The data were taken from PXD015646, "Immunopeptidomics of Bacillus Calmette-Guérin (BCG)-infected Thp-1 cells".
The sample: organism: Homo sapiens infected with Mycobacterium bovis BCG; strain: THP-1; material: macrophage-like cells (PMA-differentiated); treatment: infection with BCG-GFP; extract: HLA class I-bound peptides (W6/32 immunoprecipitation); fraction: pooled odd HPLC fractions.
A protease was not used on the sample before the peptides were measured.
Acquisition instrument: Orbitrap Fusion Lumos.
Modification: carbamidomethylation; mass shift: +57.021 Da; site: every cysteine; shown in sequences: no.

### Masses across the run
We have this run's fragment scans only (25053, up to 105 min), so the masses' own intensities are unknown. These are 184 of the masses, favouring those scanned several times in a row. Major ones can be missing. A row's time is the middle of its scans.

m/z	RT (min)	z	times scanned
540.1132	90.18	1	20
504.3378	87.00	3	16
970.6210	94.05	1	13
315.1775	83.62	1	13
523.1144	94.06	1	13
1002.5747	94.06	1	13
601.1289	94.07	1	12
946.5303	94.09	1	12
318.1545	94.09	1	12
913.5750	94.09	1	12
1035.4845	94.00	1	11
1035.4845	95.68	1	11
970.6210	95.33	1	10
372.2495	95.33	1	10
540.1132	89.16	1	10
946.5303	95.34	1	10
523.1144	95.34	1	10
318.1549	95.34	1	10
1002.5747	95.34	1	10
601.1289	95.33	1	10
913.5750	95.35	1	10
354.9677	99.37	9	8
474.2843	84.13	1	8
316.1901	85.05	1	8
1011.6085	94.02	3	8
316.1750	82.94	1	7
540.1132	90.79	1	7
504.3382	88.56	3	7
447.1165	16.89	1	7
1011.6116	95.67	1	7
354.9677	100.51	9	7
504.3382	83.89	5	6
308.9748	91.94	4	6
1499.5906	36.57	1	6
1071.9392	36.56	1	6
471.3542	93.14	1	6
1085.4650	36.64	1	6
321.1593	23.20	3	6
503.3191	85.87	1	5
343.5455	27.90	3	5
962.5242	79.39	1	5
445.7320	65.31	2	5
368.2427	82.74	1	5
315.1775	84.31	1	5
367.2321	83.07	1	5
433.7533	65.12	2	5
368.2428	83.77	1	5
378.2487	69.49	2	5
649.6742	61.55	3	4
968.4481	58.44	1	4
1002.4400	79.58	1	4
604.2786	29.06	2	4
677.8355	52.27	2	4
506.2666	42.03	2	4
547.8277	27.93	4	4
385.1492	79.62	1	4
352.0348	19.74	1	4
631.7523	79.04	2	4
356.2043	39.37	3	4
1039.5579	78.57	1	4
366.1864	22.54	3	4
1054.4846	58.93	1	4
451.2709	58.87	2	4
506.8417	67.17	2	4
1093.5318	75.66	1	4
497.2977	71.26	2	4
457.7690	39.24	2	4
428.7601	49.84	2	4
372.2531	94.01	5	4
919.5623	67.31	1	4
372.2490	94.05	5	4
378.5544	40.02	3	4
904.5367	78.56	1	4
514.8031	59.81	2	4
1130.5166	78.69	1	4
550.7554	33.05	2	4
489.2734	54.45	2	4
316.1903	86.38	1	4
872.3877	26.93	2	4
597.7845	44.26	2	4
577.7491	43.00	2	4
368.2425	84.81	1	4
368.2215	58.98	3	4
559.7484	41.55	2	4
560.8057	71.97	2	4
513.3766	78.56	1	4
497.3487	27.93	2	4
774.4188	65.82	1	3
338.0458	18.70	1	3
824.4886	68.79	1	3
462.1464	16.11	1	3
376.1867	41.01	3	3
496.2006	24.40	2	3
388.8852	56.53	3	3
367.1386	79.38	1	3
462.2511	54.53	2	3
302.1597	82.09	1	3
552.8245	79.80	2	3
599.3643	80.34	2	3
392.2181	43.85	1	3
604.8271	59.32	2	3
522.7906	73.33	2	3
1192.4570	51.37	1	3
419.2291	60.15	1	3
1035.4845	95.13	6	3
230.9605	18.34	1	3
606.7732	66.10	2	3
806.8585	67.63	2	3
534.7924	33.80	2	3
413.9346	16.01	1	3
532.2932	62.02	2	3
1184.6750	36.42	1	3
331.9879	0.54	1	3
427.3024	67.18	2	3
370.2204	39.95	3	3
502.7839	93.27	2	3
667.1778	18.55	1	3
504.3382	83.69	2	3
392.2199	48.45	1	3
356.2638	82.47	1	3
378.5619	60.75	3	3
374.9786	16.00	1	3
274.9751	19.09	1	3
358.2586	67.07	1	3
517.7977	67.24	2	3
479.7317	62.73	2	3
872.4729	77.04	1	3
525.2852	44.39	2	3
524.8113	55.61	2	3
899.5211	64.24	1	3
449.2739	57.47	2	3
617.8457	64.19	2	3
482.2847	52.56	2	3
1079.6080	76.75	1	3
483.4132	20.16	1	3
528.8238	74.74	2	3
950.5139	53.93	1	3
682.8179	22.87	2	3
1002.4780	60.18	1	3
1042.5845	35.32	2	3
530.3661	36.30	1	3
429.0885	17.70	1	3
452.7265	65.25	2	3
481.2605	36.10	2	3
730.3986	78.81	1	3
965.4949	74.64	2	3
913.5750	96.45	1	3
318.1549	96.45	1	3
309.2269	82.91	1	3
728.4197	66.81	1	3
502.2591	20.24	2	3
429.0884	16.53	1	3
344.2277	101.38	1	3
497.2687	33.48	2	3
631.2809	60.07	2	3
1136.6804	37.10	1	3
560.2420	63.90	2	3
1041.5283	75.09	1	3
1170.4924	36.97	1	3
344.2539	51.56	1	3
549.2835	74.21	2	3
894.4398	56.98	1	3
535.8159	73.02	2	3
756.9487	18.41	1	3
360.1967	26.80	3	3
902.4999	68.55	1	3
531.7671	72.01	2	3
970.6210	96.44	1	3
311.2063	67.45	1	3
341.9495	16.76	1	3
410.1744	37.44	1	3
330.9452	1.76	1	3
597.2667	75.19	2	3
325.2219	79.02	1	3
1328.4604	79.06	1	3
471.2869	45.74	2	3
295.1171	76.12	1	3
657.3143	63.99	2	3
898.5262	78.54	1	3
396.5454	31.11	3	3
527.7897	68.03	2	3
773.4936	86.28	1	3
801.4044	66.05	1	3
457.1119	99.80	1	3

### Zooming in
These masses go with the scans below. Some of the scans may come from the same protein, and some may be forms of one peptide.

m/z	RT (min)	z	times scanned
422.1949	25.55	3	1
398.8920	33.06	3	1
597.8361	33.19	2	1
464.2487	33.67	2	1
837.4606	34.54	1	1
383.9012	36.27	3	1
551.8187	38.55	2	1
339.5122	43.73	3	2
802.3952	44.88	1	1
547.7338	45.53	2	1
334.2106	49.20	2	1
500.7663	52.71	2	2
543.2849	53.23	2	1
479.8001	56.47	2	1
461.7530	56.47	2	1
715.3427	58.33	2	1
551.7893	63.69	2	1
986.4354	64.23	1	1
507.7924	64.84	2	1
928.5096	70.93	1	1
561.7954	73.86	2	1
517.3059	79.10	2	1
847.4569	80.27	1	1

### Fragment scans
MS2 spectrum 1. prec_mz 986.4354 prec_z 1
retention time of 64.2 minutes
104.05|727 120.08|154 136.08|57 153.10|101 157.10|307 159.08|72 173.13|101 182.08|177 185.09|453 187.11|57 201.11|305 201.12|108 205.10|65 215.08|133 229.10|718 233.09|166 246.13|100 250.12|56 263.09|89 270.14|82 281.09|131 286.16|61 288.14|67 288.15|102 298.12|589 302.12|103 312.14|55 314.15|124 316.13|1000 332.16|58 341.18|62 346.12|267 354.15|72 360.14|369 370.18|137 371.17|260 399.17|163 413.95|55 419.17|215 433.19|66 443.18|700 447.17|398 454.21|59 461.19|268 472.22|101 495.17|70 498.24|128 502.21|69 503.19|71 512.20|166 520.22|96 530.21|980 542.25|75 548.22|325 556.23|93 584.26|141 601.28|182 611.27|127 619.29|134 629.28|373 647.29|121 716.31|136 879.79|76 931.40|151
Fragment matches:
182.08,y1
185.09,b2
316.13,b3
447.17,b4
548.22,b5
647.29,b6
530.21,b5-H2O
629.28,b6-H2O
716.31,b7-H2O
157.10,a2
288.14,a3
419.17,a4
520.22,a5
619.29,a6
270.14,int(TVS-H2O)
288.15,int(TVS)
314.15,int(MTV-H2O)
332.16,int(MTV)
360.14,int(PMM)
461.19,int(PMMT)
104.05,immonium M
136.08,immonium Y
Suggested sequence: SPMMTVSAY
Reliability: secure
From: Baculoviral IAP repeat-containing protein 1 (NAIP, Q13075, Homo sapiens)

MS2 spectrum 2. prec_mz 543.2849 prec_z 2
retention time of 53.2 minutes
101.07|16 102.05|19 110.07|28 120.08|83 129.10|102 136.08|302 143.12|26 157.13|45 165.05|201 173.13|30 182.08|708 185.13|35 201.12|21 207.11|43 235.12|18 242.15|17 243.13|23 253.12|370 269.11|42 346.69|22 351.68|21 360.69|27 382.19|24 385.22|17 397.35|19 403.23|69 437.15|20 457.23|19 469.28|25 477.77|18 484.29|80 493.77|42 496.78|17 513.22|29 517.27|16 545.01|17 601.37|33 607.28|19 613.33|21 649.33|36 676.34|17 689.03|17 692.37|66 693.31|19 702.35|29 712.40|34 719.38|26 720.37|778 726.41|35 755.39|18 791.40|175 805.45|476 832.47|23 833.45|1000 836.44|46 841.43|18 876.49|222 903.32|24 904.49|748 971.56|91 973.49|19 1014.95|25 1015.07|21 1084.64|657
Fragment matches:
182.08,y1
253.12,y2
385.22,b3
649.33,b5
720.37,b6
360.69,b6²⁺
833.45,b7
904.49,b8
702.35,b6-H2O
351.68,b6-H2O²⁺
201.12,a2
692.37,a6
805.45,a7
876.49,a8
157.13,int(AI-CO)
185.13,int(AI)
136.08,immonium Y
Suggested sequence: IDRYTAIAY
Reliability: secure
From: HLA class II histocompatibility antigen, DM alpha chain (HLA-DMA, P28067, Homo sapiens)

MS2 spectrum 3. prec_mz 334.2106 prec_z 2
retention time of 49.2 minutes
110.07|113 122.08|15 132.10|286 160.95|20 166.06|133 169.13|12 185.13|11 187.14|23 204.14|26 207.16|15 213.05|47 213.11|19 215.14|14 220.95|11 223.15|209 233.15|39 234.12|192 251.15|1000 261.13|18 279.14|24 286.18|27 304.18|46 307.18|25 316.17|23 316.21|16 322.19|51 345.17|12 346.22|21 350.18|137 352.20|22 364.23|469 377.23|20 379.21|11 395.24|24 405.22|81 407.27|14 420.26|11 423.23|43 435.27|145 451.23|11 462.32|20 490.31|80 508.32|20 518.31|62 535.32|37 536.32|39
Fragment matches: -
Suggested sequence: no peptide assigned

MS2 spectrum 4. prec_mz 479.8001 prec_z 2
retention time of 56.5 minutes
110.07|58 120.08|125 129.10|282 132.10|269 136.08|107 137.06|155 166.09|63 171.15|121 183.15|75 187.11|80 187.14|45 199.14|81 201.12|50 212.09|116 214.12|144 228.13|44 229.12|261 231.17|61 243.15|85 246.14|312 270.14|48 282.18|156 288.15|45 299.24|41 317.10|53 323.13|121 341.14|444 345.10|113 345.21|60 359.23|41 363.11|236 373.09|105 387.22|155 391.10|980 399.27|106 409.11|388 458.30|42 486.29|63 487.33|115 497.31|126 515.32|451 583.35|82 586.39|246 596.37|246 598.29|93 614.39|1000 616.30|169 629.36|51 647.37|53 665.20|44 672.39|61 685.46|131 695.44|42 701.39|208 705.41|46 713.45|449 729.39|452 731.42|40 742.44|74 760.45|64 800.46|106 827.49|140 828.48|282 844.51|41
Fragment matches:
132.10,y1
246.14,y2
345.21,y3
515.32,b5
614.39,b6
713.45,b7
827.49,b8
228.13,y2-H2O
229.12,y2-NH3
497.31,b5-H2O
596.37,b6-H2O
695.44,b7-H2O
487.33,a5
586.39,a6
685.46,a7
270.14,int(SSI-H2O)
288.15,int(SSI)
387.22,int(VSSI)
Suggested sequence: KVSSIVVNI
Reliability: secure
From: Platelet endothelial cell adhesion molecule (PECAM1, P16284, Homo sapiens)

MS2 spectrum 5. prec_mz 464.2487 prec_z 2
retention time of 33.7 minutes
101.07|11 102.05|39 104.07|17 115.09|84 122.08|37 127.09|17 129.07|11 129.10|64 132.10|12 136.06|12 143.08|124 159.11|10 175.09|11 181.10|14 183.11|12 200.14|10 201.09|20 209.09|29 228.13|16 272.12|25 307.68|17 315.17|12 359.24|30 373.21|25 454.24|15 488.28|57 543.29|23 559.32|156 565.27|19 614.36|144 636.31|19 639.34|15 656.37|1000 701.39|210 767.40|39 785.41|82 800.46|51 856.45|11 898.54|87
Fragment matches:
132.10,y1
359.24,y3
488.28,y4
559.32,y5
656.37,y6
785.41,y7
856.45,y8
143.08,b2
272.12,b3
639.34,y6-NH3
767.40,y7-H2O
115.09,a2
201.09,int(AE)
454.24,int(PAER)
102.05,immonium E
Suggested sequence: AAEPAERAL
Reliability: secure
From: Extracellular serine/threonine protein kinase FAM20C (FAM20C, Q8IXL6, Homo sapiens)
Probable second peptide in the scan: GAVSPRQTL [z=2] - b2 129.07, b3 228.13, b4 315.17, y5 614.36, y6 701.39, y7 800.46

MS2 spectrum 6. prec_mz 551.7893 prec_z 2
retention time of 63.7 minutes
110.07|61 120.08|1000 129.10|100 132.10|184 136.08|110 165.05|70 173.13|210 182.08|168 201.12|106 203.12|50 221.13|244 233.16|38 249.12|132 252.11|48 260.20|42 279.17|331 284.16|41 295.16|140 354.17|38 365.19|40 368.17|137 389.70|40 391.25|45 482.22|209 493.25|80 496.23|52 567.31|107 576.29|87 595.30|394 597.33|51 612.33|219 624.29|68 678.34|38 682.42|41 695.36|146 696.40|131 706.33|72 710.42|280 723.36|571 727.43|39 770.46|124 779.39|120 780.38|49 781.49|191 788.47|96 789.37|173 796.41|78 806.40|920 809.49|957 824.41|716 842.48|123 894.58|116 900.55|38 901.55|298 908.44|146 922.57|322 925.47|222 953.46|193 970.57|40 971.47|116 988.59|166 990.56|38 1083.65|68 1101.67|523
Fragment matches:
132.10,y1
279.17,y2
368.17,b3
482.22,b4
595.30,b5
723.36,b6
824.41,b7
971.47,b8
493.25,y8-H2O²⁺
706.33,b6-NH3
806.40,b7-H2O
953.46,b8-H2O
203.12,a2
567.31,a5
695.36,a6
796.41,a7
221.13,int(TF-CO)
249.12,int(TF)
252.11,int(HN)
365.19,int(HNL)
496.23,int(MHNL)
110.07,immonium H
120.08,immonium F
Suggested sequence: VMHNLQTFL
Reliability: secure
From: PH domain leucine-rich repeat-containing protein phosphatase 1 (PHLPP1, O60346, Homo sapiens)

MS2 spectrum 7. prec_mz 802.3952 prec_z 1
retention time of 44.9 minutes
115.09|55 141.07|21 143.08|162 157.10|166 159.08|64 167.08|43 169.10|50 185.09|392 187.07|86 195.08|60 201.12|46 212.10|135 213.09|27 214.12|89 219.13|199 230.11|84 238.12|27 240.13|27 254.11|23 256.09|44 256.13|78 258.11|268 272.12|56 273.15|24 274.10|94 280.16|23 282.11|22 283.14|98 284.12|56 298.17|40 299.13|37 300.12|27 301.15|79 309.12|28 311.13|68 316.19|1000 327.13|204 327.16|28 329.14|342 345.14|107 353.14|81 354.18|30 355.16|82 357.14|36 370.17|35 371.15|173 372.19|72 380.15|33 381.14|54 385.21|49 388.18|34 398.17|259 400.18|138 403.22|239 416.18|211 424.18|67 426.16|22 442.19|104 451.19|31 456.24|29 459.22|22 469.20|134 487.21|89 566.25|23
Fragment matches:
219.13,y2
316.19,y3
403.22,y4
143.08,b2
214.12,b3
329.14,b4
400.18,b5
487.21,b6
201.12,y2-H2O
298.17,y3-H2O
385.21,y4-H2O
456.24,y5-H2O
311.13,b4-H2O
469.20,b6-H2O
566.25,b7-H2O
115.09,a2
301.15,a4
372.19,a5
459.22,a6
141.07,int(AS-H2O)
157.10,int(SP-CO)
159.08,int(AS)
167.08,int(SP-H2O)
185.09,int(SP)
187.07,int(AD)
238.12,int(ASP-H2O)
254.11,int(SPS-H2O)
256.09,int(DAS-H2O)
256.13,int(ASP)
258.11,int(AAD)
272.12,int(SPS)
274.10,int(DAS)
345.14,int(ADAS)
371.15,int(DASP)
Suggested sequence: AAADASPSL
Reliability: secure
From: Erythroid differentiation-related factor 1 (EDRF1, Q3B7T1, Homo sapiens)

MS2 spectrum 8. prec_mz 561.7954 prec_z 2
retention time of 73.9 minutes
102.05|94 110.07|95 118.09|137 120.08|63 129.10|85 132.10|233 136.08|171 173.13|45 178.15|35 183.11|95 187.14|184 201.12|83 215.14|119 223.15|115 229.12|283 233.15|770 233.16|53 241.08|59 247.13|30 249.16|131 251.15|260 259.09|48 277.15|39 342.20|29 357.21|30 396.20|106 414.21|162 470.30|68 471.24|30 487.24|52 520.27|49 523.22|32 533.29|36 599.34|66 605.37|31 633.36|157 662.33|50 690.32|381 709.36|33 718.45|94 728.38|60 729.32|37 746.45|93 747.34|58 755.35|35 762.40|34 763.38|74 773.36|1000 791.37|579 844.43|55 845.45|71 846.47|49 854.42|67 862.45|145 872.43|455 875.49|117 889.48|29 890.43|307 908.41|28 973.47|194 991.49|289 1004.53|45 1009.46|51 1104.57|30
Fragment matches:
132.10,y1
233.15,y2
251.15,b2
414.21,b3
690.32,b5
791.37,b6
890.43,b7
991.49,b8
215.14,y2-H2O
854.42,y7-H2O
396.20,b3-H2O
773.36,b6-H2O
973.47,b8-H2O
487.24,b8-H2O²⁺
223.15,a2
662.33,a5
763.38,a6
862.45,a7
173.13,int(TV-CO)
183.11,int(TV-H2O)
201.12,int(TV)
249.16,int(LY-CO)
277.15,int(LY)
102.05,immonium E
110.07,immonium H
120.08,immonium F
136.08,immonium Y
Suggested sequence: HLYFETVTI
Reliability: secure
From: BOS complex subunit NOMO1 (NOMO1, Q15155, Homo sapiens) (or a close relative)

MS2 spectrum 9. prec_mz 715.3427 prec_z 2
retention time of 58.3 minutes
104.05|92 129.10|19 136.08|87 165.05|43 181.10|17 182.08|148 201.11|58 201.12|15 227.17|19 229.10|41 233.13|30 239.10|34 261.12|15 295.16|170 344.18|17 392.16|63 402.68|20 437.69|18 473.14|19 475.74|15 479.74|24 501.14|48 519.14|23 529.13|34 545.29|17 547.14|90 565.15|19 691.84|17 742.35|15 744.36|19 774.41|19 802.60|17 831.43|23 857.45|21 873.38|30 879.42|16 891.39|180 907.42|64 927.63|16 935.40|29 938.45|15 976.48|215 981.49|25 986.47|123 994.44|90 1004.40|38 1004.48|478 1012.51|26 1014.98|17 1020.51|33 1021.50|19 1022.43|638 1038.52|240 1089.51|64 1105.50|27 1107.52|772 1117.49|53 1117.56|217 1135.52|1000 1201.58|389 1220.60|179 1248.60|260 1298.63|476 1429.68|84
Fragment matches:
182.08,y1
295.16,y2
981.49,y8
1038.52,y9
1201.58,y10
1298.63,y11
229.10,b2
392.16,b3
935.40,b8
1022.43,b9
1135.52,b10
1248.60,b11
1020.51,y9-H2O
201.11,a2
994.44,a9
1107.52,a10
1220.60,a11
1429.68,precursor
201.12,int(SL)
227.17,int(LL)
233.13,int(PY-CO)
261.12,int(PY)
104.05,immonium M
136.08,immonium Y
Suggested sequence: MPYGSRENSLLY
Reliability: secure
From: Dipeptidyl peptidase 9 (DPP9, Q86TI2, Homo sapiens)

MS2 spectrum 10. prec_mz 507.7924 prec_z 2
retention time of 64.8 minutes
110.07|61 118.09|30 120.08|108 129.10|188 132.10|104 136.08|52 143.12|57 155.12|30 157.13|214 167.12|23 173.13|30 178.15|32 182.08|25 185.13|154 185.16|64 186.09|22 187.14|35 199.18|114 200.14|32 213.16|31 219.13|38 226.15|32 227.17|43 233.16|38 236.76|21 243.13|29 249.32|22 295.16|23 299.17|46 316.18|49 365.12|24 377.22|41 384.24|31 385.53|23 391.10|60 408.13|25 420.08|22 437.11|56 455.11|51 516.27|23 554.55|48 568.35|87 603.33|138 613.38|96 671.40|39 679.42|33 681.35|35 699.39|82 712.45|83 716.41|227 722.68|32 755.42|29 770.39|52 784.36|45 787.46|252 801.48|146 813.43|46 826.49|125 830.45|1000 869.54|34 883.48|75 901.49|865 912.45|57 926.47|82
Fragment matches:
132.10,y1
219.13,y2
316.18,y3
603.33,y5
716.41,y6
830.45,y7
901.49,y8
185.13,b2
299.17,b3
568.35,b5
699.39,b6
883.48,b8
813.43,y7-NH3
167.12,b2-H2O
157.13,a2
671.40,a6
186.09,int(AN)
384.24,int(NIR)
Suggested sequence: IANIRMPSL
Reliability: secure
From: Transketolase (TKT, P29401, Homo sapiens)

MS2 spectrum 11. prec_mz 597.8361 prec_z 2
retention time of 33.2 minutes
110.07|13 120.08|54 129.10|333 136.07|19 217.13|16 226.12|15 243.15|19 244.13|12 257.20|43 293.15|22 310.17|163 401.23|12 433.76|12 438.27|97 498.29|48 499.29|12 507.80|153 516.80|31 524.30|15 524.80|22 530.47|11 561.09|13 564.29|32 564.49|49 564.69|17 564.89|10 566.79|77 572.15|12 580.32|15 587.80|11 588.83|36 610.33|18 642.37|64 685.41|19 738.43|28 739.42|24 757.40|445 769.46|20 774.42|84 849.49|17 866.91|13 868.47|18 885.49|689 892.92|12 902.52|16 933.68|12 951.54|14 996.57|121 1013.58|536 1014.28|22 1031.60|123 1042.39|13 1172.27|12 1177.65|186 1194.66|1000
Fragment matches:
310.17,y2
438.27,y3
524.30,y8²⁺
401.23,b3
642.37,b5
757.40,b6
885.49,b7
1013.58,b8
293.15,y2-NH3
868.47,b7-NH3
498.29,b8-H2O²⁺
217.13,a2
588.83,precursor-H2O²⁺
1194.66,precursor
244.13,int(DK)
257.20,int(KK)
610.33,int(PRLQD)
738.43,int(PRLQDK)
120.08,immonium F
136.07,immonium Y
Suggested sequence: FPRLQDKKY
Reliability: secure
From: FGGY carbohydrate kinase domain-containing protein (FGGY, Q96C11, Homo sapiens)

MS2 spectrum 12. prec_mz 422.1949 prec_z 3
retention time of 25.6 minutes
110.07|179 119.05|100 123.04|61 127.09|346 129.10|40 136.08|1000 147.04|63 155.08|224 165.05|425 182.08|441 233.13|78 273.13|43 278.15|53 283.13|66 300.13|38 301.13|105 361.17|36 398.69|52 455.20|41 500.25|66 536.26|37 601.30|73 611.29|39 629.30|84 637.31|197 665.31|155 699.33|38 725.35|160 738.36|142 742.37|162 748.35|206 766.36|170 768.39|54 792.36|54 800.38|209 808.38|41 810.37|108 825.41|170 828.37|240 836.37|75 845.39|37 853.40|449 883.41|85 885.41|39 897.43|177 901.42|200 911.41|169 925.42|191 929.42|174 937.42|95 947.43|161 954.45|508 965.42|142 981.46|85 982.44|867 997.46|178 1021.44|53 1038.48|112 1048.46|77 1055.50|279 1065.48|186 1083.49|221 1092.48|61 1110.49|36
Fragment matches:
182.08,y1
283.13,y2
810.37,y6
947.43,y7
1110.49,y8
155.08,b2
455.20,b4
725.35,b6
853.40,b7
982.44,b8
1083.49,b9
792.36,y6-H2O
929.42,y7-H2O
1092.48,y8-H2O
300.13,b3-H2O
836.37,b7-NH3
965.42,b8-NH3
1065.48,b9-H2O
127.09,a2
825.41,a7
954.45,a8
1055.50,a9
273.13,int(YH-CO)
301.13,int(YH)
536.26,int(HNRQ)
110.07,immonium H
136.08,immonium Y
Suggested sequence: GPYHNRQETY
Reliability: secure
From: Transmembrane 9 superfamily member 3 (TM9SF3, Q9HD45, Homo sapiens)

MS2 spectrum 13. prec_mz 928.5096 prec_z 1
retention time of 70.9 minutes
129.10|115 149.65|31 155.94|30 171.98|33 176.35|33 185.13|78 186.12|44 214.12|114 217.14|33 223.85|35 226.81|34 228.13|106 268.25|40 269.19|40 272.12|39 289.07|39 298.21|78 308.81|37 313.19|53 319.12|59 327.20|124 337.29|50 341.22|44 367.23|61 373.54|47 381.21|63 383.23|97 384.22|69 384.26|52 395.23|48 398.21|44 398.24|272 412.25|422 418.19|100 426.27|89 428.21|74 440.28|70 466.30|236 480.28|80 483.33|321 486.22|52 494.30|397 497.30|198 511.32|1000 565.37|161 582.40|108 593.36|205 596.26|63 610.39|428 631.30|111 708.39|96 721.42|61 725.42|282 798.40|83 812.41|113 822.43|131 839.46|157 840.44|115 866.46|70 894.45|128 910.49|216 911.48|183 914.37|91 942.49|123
Fragment matches:
319.12,y3
418.19,y4
631.30,y6
185.13,b2
298.21,b3
412.25,b4
511.32,b5
610.39,b6
725.42,b7
839.46,b8
840.44,y8-NH3
395.23,b4-NH3
494.30,b5-NH3
593.36,b6-NH3
708.39,b7-NH3
822.43,b8-NH3
384.26,a4
483.33,a5
582.40,a6
910.49,precursor-H2O
911.48,precursor-NH3
186.12,int(NV-CO)
214.12,int(NV)
228.13,int(LN)
313.19,int(NVV)
327.20,int(LNV)
341.22,int(LLN)
426.27,int(LNVV)
428.21,int(NVVD)
440.28,int(LLNV)
Suggested sequence: ALLNVVDNA
Reliability: secure
From: 5'-3' exonuclease PLD3 (PLD3, Q8IV08, Homo sapiens)

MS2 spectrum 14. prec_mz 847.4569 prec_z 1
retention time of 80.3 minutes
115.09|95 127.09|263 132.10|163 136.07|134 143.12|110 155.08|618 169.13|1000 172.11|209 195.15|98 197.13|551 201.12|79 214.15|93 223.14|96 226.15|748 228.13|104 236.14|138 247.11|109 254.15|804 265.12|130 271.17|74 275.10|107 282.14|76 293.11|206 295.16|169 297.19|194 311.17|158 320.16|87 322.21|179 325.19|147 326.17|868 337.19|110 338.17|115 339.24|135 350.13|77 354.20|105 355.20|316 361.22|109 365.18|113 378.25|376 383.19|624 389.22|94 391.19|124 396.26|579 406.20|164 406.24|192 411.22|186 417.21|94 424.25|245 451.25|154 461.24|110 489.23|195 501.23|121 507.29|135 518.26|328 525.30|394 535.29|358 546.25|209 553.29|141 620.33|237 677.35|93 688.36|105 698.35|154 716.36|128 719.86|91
Fragment matches:
132.10,y1
295.16,y2
620.33,y5
677.35,y6
228.13,b3
325.19,b4
424.25,b5
553.29,b6
716.36,b7
406.20,y3-H2O
406.24,b5-H2O
535.29,b6-H2O
698.35,b7-H2O
143.12,a2
297.19,a4
396.26,a5
525.30,a6
688.36,a7
136.07,immonium Y
Suggested sequence: GLGPVEYL
Reliability: probable
From: Two pore channel protein 1 (TPCN1, Q9ULQ1, Homo sapiens)

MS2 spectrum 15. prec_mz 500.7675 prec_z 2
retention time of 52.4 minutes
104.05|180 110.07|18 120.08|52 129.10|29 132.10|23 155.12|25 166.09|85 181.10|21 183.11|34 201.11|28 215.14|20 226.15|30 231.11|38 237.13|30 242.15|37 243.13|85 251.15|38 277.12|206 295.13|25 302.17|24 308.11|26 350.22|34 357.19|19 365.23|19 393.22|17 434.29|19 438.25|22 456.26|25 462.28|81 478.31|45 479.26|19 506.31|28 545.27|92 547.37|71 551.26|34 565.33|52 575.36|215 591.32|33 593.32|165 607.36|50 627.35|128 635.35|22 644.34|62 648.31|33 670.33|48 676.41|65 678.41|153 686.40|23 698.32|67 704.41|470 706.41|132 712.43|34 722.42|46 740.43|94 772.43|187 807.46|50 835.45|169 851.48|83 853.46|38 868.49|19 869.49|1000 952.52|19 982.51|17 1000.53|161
Fragment matches:
166.09,y1
295.13,y2
545.27,y4
644.34,y5
772.43,y6
869.49,y7
357.19,b3
456.26,b4
593.32,b5
706.41,b6
835.45,b7
277.12,y2-H2O
851.48,y7-H2O
438.25,b4-H2O
201.11,a2
565.33,a5
678.41,a6
807.46,a7
1000.53,precursor
215.14,int(IE-CO)
226.15,int(PK)
237.13,int(VH)
243.13,int(IE)
251.15,int(HI)
350.22,int(VHI)
365.23,int(KVH)
462.28,int(PKVH)
478.31,int(KVHI)
479.26,int(VHIE)
575.36,int(PKVHI)
704.41,int(PKVHIE)
104.05,immonium M
110.07,immonium H
120.08,immonium F
Suggested sequence: MPKVHIEF
Reliability: secure
From: Vigilin (HDLBP, Q00341, Homo sapiens)

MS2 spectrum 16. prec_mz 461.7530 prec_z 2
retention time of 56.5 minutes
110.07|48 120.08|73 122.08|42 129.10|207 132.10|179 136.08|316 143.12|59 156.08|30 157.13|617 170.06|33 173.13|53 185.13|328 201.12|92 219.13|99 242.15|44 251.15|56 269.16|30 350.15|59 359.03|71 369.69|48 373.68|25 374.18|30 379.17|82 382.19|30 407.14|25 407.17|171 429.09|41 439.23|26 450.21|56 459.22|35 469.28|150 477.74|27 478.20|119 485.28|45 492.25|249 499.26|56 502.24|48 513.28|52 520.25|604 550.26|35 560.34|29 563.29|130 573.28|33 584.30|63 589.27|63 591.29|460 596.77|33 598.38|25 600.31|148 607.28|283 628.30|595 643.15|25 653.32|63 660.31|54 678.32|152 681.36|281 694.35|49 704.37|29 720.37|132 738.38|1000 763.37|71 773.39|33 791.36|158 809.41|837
Fragment matches:
132.10,y1
219.13,y2
469.28,y4
584.30,y5
681.36,y6
738.38,y7
369.69,y7²⁺
809.41,y8
185.13,b2
242.15,b3
591.29,b6
704.37,b7
201.12,y2-H2O
720.37,y7-H2O
573.28,b6-H2O
773.39,b8-H2O
157.13,a2
563.29,a6
251.15,int(HL)
350.15,int(PDH)
407.17,int(GPDH)
550.26,int(PDHLS)
110.07,immonium H
Suggested sequence: LAGPDHLSL
Reliability: secure
From: Transmembrane protein 180 (MFSD13A, Q14CX5, Homo sapiens)

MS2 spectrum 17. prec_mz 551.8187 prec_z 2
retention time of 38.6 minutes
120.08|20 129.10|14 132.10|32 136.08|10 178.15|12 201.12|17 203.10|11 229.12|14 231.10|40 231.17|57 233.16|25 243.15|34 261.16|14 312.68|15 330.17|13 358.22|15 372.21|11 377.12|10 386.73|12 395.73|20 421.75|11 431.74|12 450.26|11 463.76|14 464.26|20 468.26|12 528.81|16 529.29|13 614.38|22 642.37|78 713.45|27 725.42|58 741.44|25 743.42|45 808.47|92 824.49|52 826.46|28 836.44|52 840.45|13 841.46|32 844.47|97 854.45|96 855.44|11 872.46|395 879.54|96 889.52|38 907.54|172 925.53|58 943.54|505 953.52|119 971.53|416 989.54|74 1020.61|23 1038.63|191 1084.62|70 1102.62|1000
Fragment matches:
132.10,y1
231.17,y2
529.29,b4
642.37,b5
743.42,b6
372.21,b6²⁺
872.46,b7
971.53,b8
312.68,b5-H2O²⁺
808.47,b7-CH4SO
854.45,b7-H2O
855.44,b7-NH3
907.54,b8-CH4SO
953.52,b8-H2O
614.38,a5
844.47,a7
943.54,a8
1102.62,precursor
330.17,int(TEV)
Suggested sequence: M[Oxidation]PRKITEVL
Reliability: secure
From: GTP-binding protein 2 (GTPBP2, Q9BX10, Homo sapiens)

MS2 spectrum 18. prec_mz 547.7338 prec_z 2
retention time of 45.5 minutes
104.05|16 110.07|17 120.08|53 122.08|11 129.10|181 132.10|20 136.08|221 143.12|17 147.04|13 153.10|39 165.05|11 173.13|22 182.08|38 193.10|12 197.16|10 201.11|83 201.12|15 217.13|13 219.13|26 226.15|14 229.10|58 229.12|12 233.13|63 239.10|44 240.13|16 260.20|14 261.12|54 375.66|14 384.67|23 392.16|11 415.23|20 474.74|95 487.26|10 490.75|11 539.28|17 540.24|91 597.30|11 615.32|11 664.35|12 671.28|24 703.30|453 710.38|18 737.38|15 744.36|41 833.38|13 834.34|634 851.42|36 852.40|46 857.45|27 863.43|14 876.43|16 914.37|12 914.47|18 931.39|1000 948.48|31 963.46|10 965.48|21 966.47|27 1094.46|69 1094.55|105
Fragment matches:
182.08,y1
540.24,y4
703.30,y5
834.34,y6
931.39,y7
261.12,b2
392.16,b3
914.37,y7-NH3
233.13,a2
1094.46,precursor
201.11,int(PM-CO)
229.10,int(PM)
104.05,immonium M
136.08,immonium Y
Suggested sequence: YPMYSRDY
Reliability: secure
From: StAR-related lipid transfer protein 7, mitochondrial (STARD7, Q9NQZ5, Homo sapiens)

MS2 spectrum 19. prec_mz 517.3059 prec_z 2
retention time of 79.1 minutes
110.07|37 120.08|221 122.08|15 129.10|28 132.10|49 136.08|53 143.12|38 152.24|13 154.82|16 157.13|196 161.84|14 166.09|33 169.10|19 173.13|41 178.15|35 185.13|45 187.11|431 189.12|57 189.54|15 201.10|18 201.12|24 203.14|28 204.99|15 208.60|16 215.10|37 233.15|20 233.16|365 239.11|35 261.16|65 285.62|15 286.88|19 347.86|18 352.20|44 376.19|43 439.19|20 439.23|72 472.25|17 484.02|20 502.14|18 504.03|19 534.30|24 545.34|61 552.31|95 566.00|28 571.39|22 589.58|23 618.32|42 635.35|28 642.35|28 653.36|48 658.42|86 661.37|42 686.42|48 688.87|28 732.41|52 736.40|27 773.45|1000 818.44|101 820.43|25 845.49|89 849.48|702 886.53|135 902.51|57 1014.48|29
Fragment matches:
132.10,y1
203.14,y2
545.34,y5
658.42,y6
773.45,y7
886.53,y8
261.16,b2
376.19,b3
732.41,b6
902.51,b8
185.13,y2-H2O
233.16,a2
173.13,int(LS-CO)
201.12,int(LS)
472.25,int(DLSR)
120.08,immonium F
Suggested sequence: FIDLSRVAI
Reliability: secure
From: Dipeptidyl peptidase 9 (DPP9, Q86TI2, Homo sapiens)

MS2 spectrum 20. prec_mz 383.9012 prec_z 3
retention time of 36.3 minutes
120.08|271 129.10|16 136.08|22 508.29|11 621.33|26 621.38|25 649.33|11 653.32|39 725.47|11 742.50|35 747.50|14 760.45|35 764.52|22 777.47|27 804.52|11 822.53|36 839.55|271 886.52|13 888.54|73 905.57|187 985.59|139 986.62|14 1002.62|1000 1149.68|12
Fragment matches:
508.29,y4
621.38,y5
777.47,y6
905.57,y7
1002.62,y8
760.45,y6-NH3
888.54,y7-NH3
985.59,y8-NH3
1149.68,precursor
764.52,int(PKRILR)
120.08,immonium F
136.08,immonium Y
Suggested sequence: FPKRILRGY
Reliability: secure
From: Zinc finger protein 195 (ZNF195, O14628, Homo sapiens)

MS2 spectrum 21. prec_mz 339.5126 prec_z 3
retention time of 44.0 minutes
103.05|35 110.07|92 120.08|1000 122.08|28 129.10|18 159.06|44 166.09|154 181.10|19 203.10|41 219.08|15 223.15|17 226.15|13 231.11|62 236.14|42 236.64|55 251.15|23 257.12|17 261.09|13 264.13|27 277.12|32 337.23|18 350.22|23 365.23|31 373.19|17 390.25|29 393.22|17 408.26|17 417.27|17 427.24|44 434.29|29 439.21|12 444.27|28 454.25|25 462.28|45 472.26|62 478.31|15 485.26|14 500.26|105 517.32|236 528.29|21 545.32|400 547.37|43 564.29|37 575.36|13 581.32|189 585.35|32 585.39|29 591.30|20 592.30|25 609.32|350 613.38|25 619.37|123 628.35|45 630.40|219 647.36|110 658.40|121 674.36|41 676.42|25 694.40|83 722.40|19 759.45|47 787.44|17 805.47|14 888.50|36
Relative to scan 15, this peptide measures about 16.00 Da heavier. Recurring here: scan 15's y1. Shifted by that mass: that scan's b3 to 373.19, b4 to 472.26, b5 to 609.32, b6 to 722.40.
Fragment matches:
166.09,y1
373.19,b3
472.26,b4
236.64,b4²⁺
609.32,b5
722.40,b6
277.12,y2-H2O
264.13,y4-H2O²⁺
181.10,b2-CH4SO
408.26,b4-CH4SO
454.25,b4-H2O
545.32,b5-CH4SO
591.30,b5-H2O
658.40,b6-CH4SO
787.44,b7-CH4SO
444.27,a4
581.32,a5
694.40,a6
223.15,int(HI-CO)
226.15,int(PK)
251.15,int(HI)
350.22,int(VHI)
365.23,int(KVH)
462.28,int(PKVH)
478.31,int(KVHI)
575.36,int(PKVHI)
110.07,immonium H
120.08,immonium F
Suggested sequence: M[Oxidation]PKVHIEF
Reliability: probable
From: Vigilin (HDLBP, Q00341, Homo sapiens)

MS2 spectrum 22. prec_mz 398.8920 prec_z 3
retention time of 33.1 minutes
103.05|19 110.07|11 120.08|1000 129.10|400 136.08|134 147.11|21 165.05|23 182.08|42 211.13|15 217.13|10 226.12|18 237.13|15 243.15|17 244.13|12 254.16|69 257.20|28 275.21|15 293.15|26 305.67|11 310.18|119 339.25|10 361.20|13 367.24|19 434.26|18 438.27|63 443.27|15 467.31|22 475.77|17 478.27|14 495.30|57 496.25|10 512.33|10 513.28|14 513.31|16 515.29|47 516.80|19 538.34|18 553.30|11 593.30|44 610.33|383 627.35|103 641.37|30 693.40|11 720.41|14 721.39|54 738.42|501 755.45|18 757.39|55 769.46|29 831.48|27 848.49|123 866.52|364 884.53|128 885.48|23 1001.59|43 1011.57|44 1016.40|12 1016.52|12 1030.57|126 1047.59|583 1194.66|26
The same neutral mass as scan 11, at another charge and at about the same time. Recurring here: scan 11's b6, b7, y2 and y3.
Fragment matches:
182.08,y1
310.18,y2
438.27,y3
553.30,y4
475.77,y7²⁺
1047.59,y8
757.39,b6
885.48,b7
293.15,y2-NH3
211.13,y3-NH3²⁺
1030.57,y8-NH3
515.29,y8-H2O²⁺
217.13,a2
1194.66,precursor
244.13,int(DK)
254.16,int(PR)
257.20,int(KK)
367.24,int(PRL)
495.30,int(PRLQ)
513.28,int(RLQD)
610.33,int(PRLQD)
738.42,int(PRLQDK)
120.08,immonium F
136.08,immonium Y
Suggested sequence: FPRLQDKKY
Reliability: secure
From: FGGY carbohydrate kinase domain-containing protein (FGGY, Q96C11, Homo sapiens)

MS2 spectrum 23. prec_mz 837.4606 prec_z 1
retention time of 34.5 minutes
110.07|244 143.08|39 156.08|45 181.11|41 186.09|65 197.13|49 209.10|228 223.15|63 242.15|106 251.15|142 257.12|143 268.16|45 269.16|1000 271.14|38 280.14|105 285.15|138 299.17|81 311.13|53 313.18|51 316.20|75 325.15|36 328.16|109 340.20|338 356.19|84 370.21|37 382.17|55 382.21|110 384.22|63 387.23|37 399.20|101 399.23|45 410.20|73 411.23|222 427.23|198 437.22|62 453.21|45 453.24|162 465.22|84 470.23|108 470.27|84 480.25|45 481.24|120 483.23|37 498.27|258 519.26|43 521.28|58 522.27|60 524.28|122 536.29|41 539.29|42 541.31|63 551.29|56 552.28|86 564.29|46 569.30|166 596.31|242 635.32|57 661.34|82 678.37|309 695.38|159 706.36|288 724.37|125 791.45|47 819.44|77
Fragment matches:
269.16,y2
340.20,y3
411.23,y4
539.29,y5
596.31,y6
695.38,y7
143.08,b2
242.15,b3
299.17,b4
427.23,b5
498.27,b6
569.30,b7
706.36,b8
251.15,y2-H2O
522.27,y5-NH3
410.20,b5-NH3
480.25,b6-H2O
481.24,b6-NH3
551.29,b7-H2O
552.28,b7-NH3
399.23,a5
470.27,a6
541.31,a7
678.37,a8
819.44,precursor-H2O
181.11,int(AH-CO)
186.09,int(GQ)
209.10,int(AH)
257.12,int(GQA)
271.14,int(QAA)
280.14,int(AAH)
285.15,int(VGQ)
328.16,int(GQAA)
356.19,int(AVGQ)
110.07,immonium H
Suggested sequence: AAVGQAAHL
Reliability: secure
From: Cytochrome P450 1B1 (CYP1B1, Q16678, Homo sapiens)

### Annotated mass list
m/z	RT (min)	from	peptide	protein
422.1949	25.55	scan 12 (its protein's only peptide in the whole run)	GPYHNRQETY	TM9SF3 (rests on one peptide)
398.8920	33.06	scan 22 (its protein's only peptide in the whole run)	FPRLQDKKY	FGGY (rests on one peptide)
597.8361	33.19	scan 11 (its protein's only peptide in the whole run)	FPRLQDKKY	FGGY (rests on one peptide)
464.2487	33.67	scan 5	AAEPAERAL	FAM20C
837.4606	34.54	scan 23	AAVGQAAHL	CYP1B1
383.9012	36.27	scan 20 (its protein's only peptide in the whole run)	FPKRILRGY	ZNF195 (rests on one peptide)
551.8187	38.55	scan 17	M[Oxidation]PRKITEVL	GTPBP2
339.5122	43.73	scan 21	M[Oxidation]PKVHIEF	HDLBP
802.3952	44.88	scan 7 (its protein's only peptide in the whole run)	AAADASPSL	EDRF1 (rests on one peptide)
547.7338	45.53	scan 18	YPMYSRDY	STARD7
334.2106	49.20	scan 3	unknown	-
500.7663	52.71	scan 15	MPKVHIEF	HDLBP
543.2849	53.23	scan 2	IDRYTAIAY	HLA-DMA
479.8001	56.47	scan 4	KVSSIVVNI	PECAM1
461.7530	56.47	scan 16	LAGPDHLSL	MFSD13A
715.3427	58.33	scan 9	MPYGSRENSLLY	DPP9
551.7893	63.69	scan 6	VMHNLQTFL	PHLPP1
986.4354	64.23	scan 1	SPMMTVSAY	NAIP
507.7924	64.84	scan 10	IANIRMPSL	TKT
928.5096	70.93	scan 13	ALLNVVDNA	PLD3
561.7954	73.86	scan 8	HLYFETVTI	NOMO1 (or a close relative)
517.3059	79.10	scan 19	FIDLSRVAI	DPP9
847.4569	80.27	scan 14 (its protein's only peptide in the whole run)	GLGPVEYL	TPCN1 (rests on one peptide)

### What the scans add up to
- Scans 9 and 19: 2 peptides of Dipeptidyl peptidase 9 (DPP9, Q86TI2, Homo sapiens). These scans cover residues 77-88 and 718-726 of its 863 residues.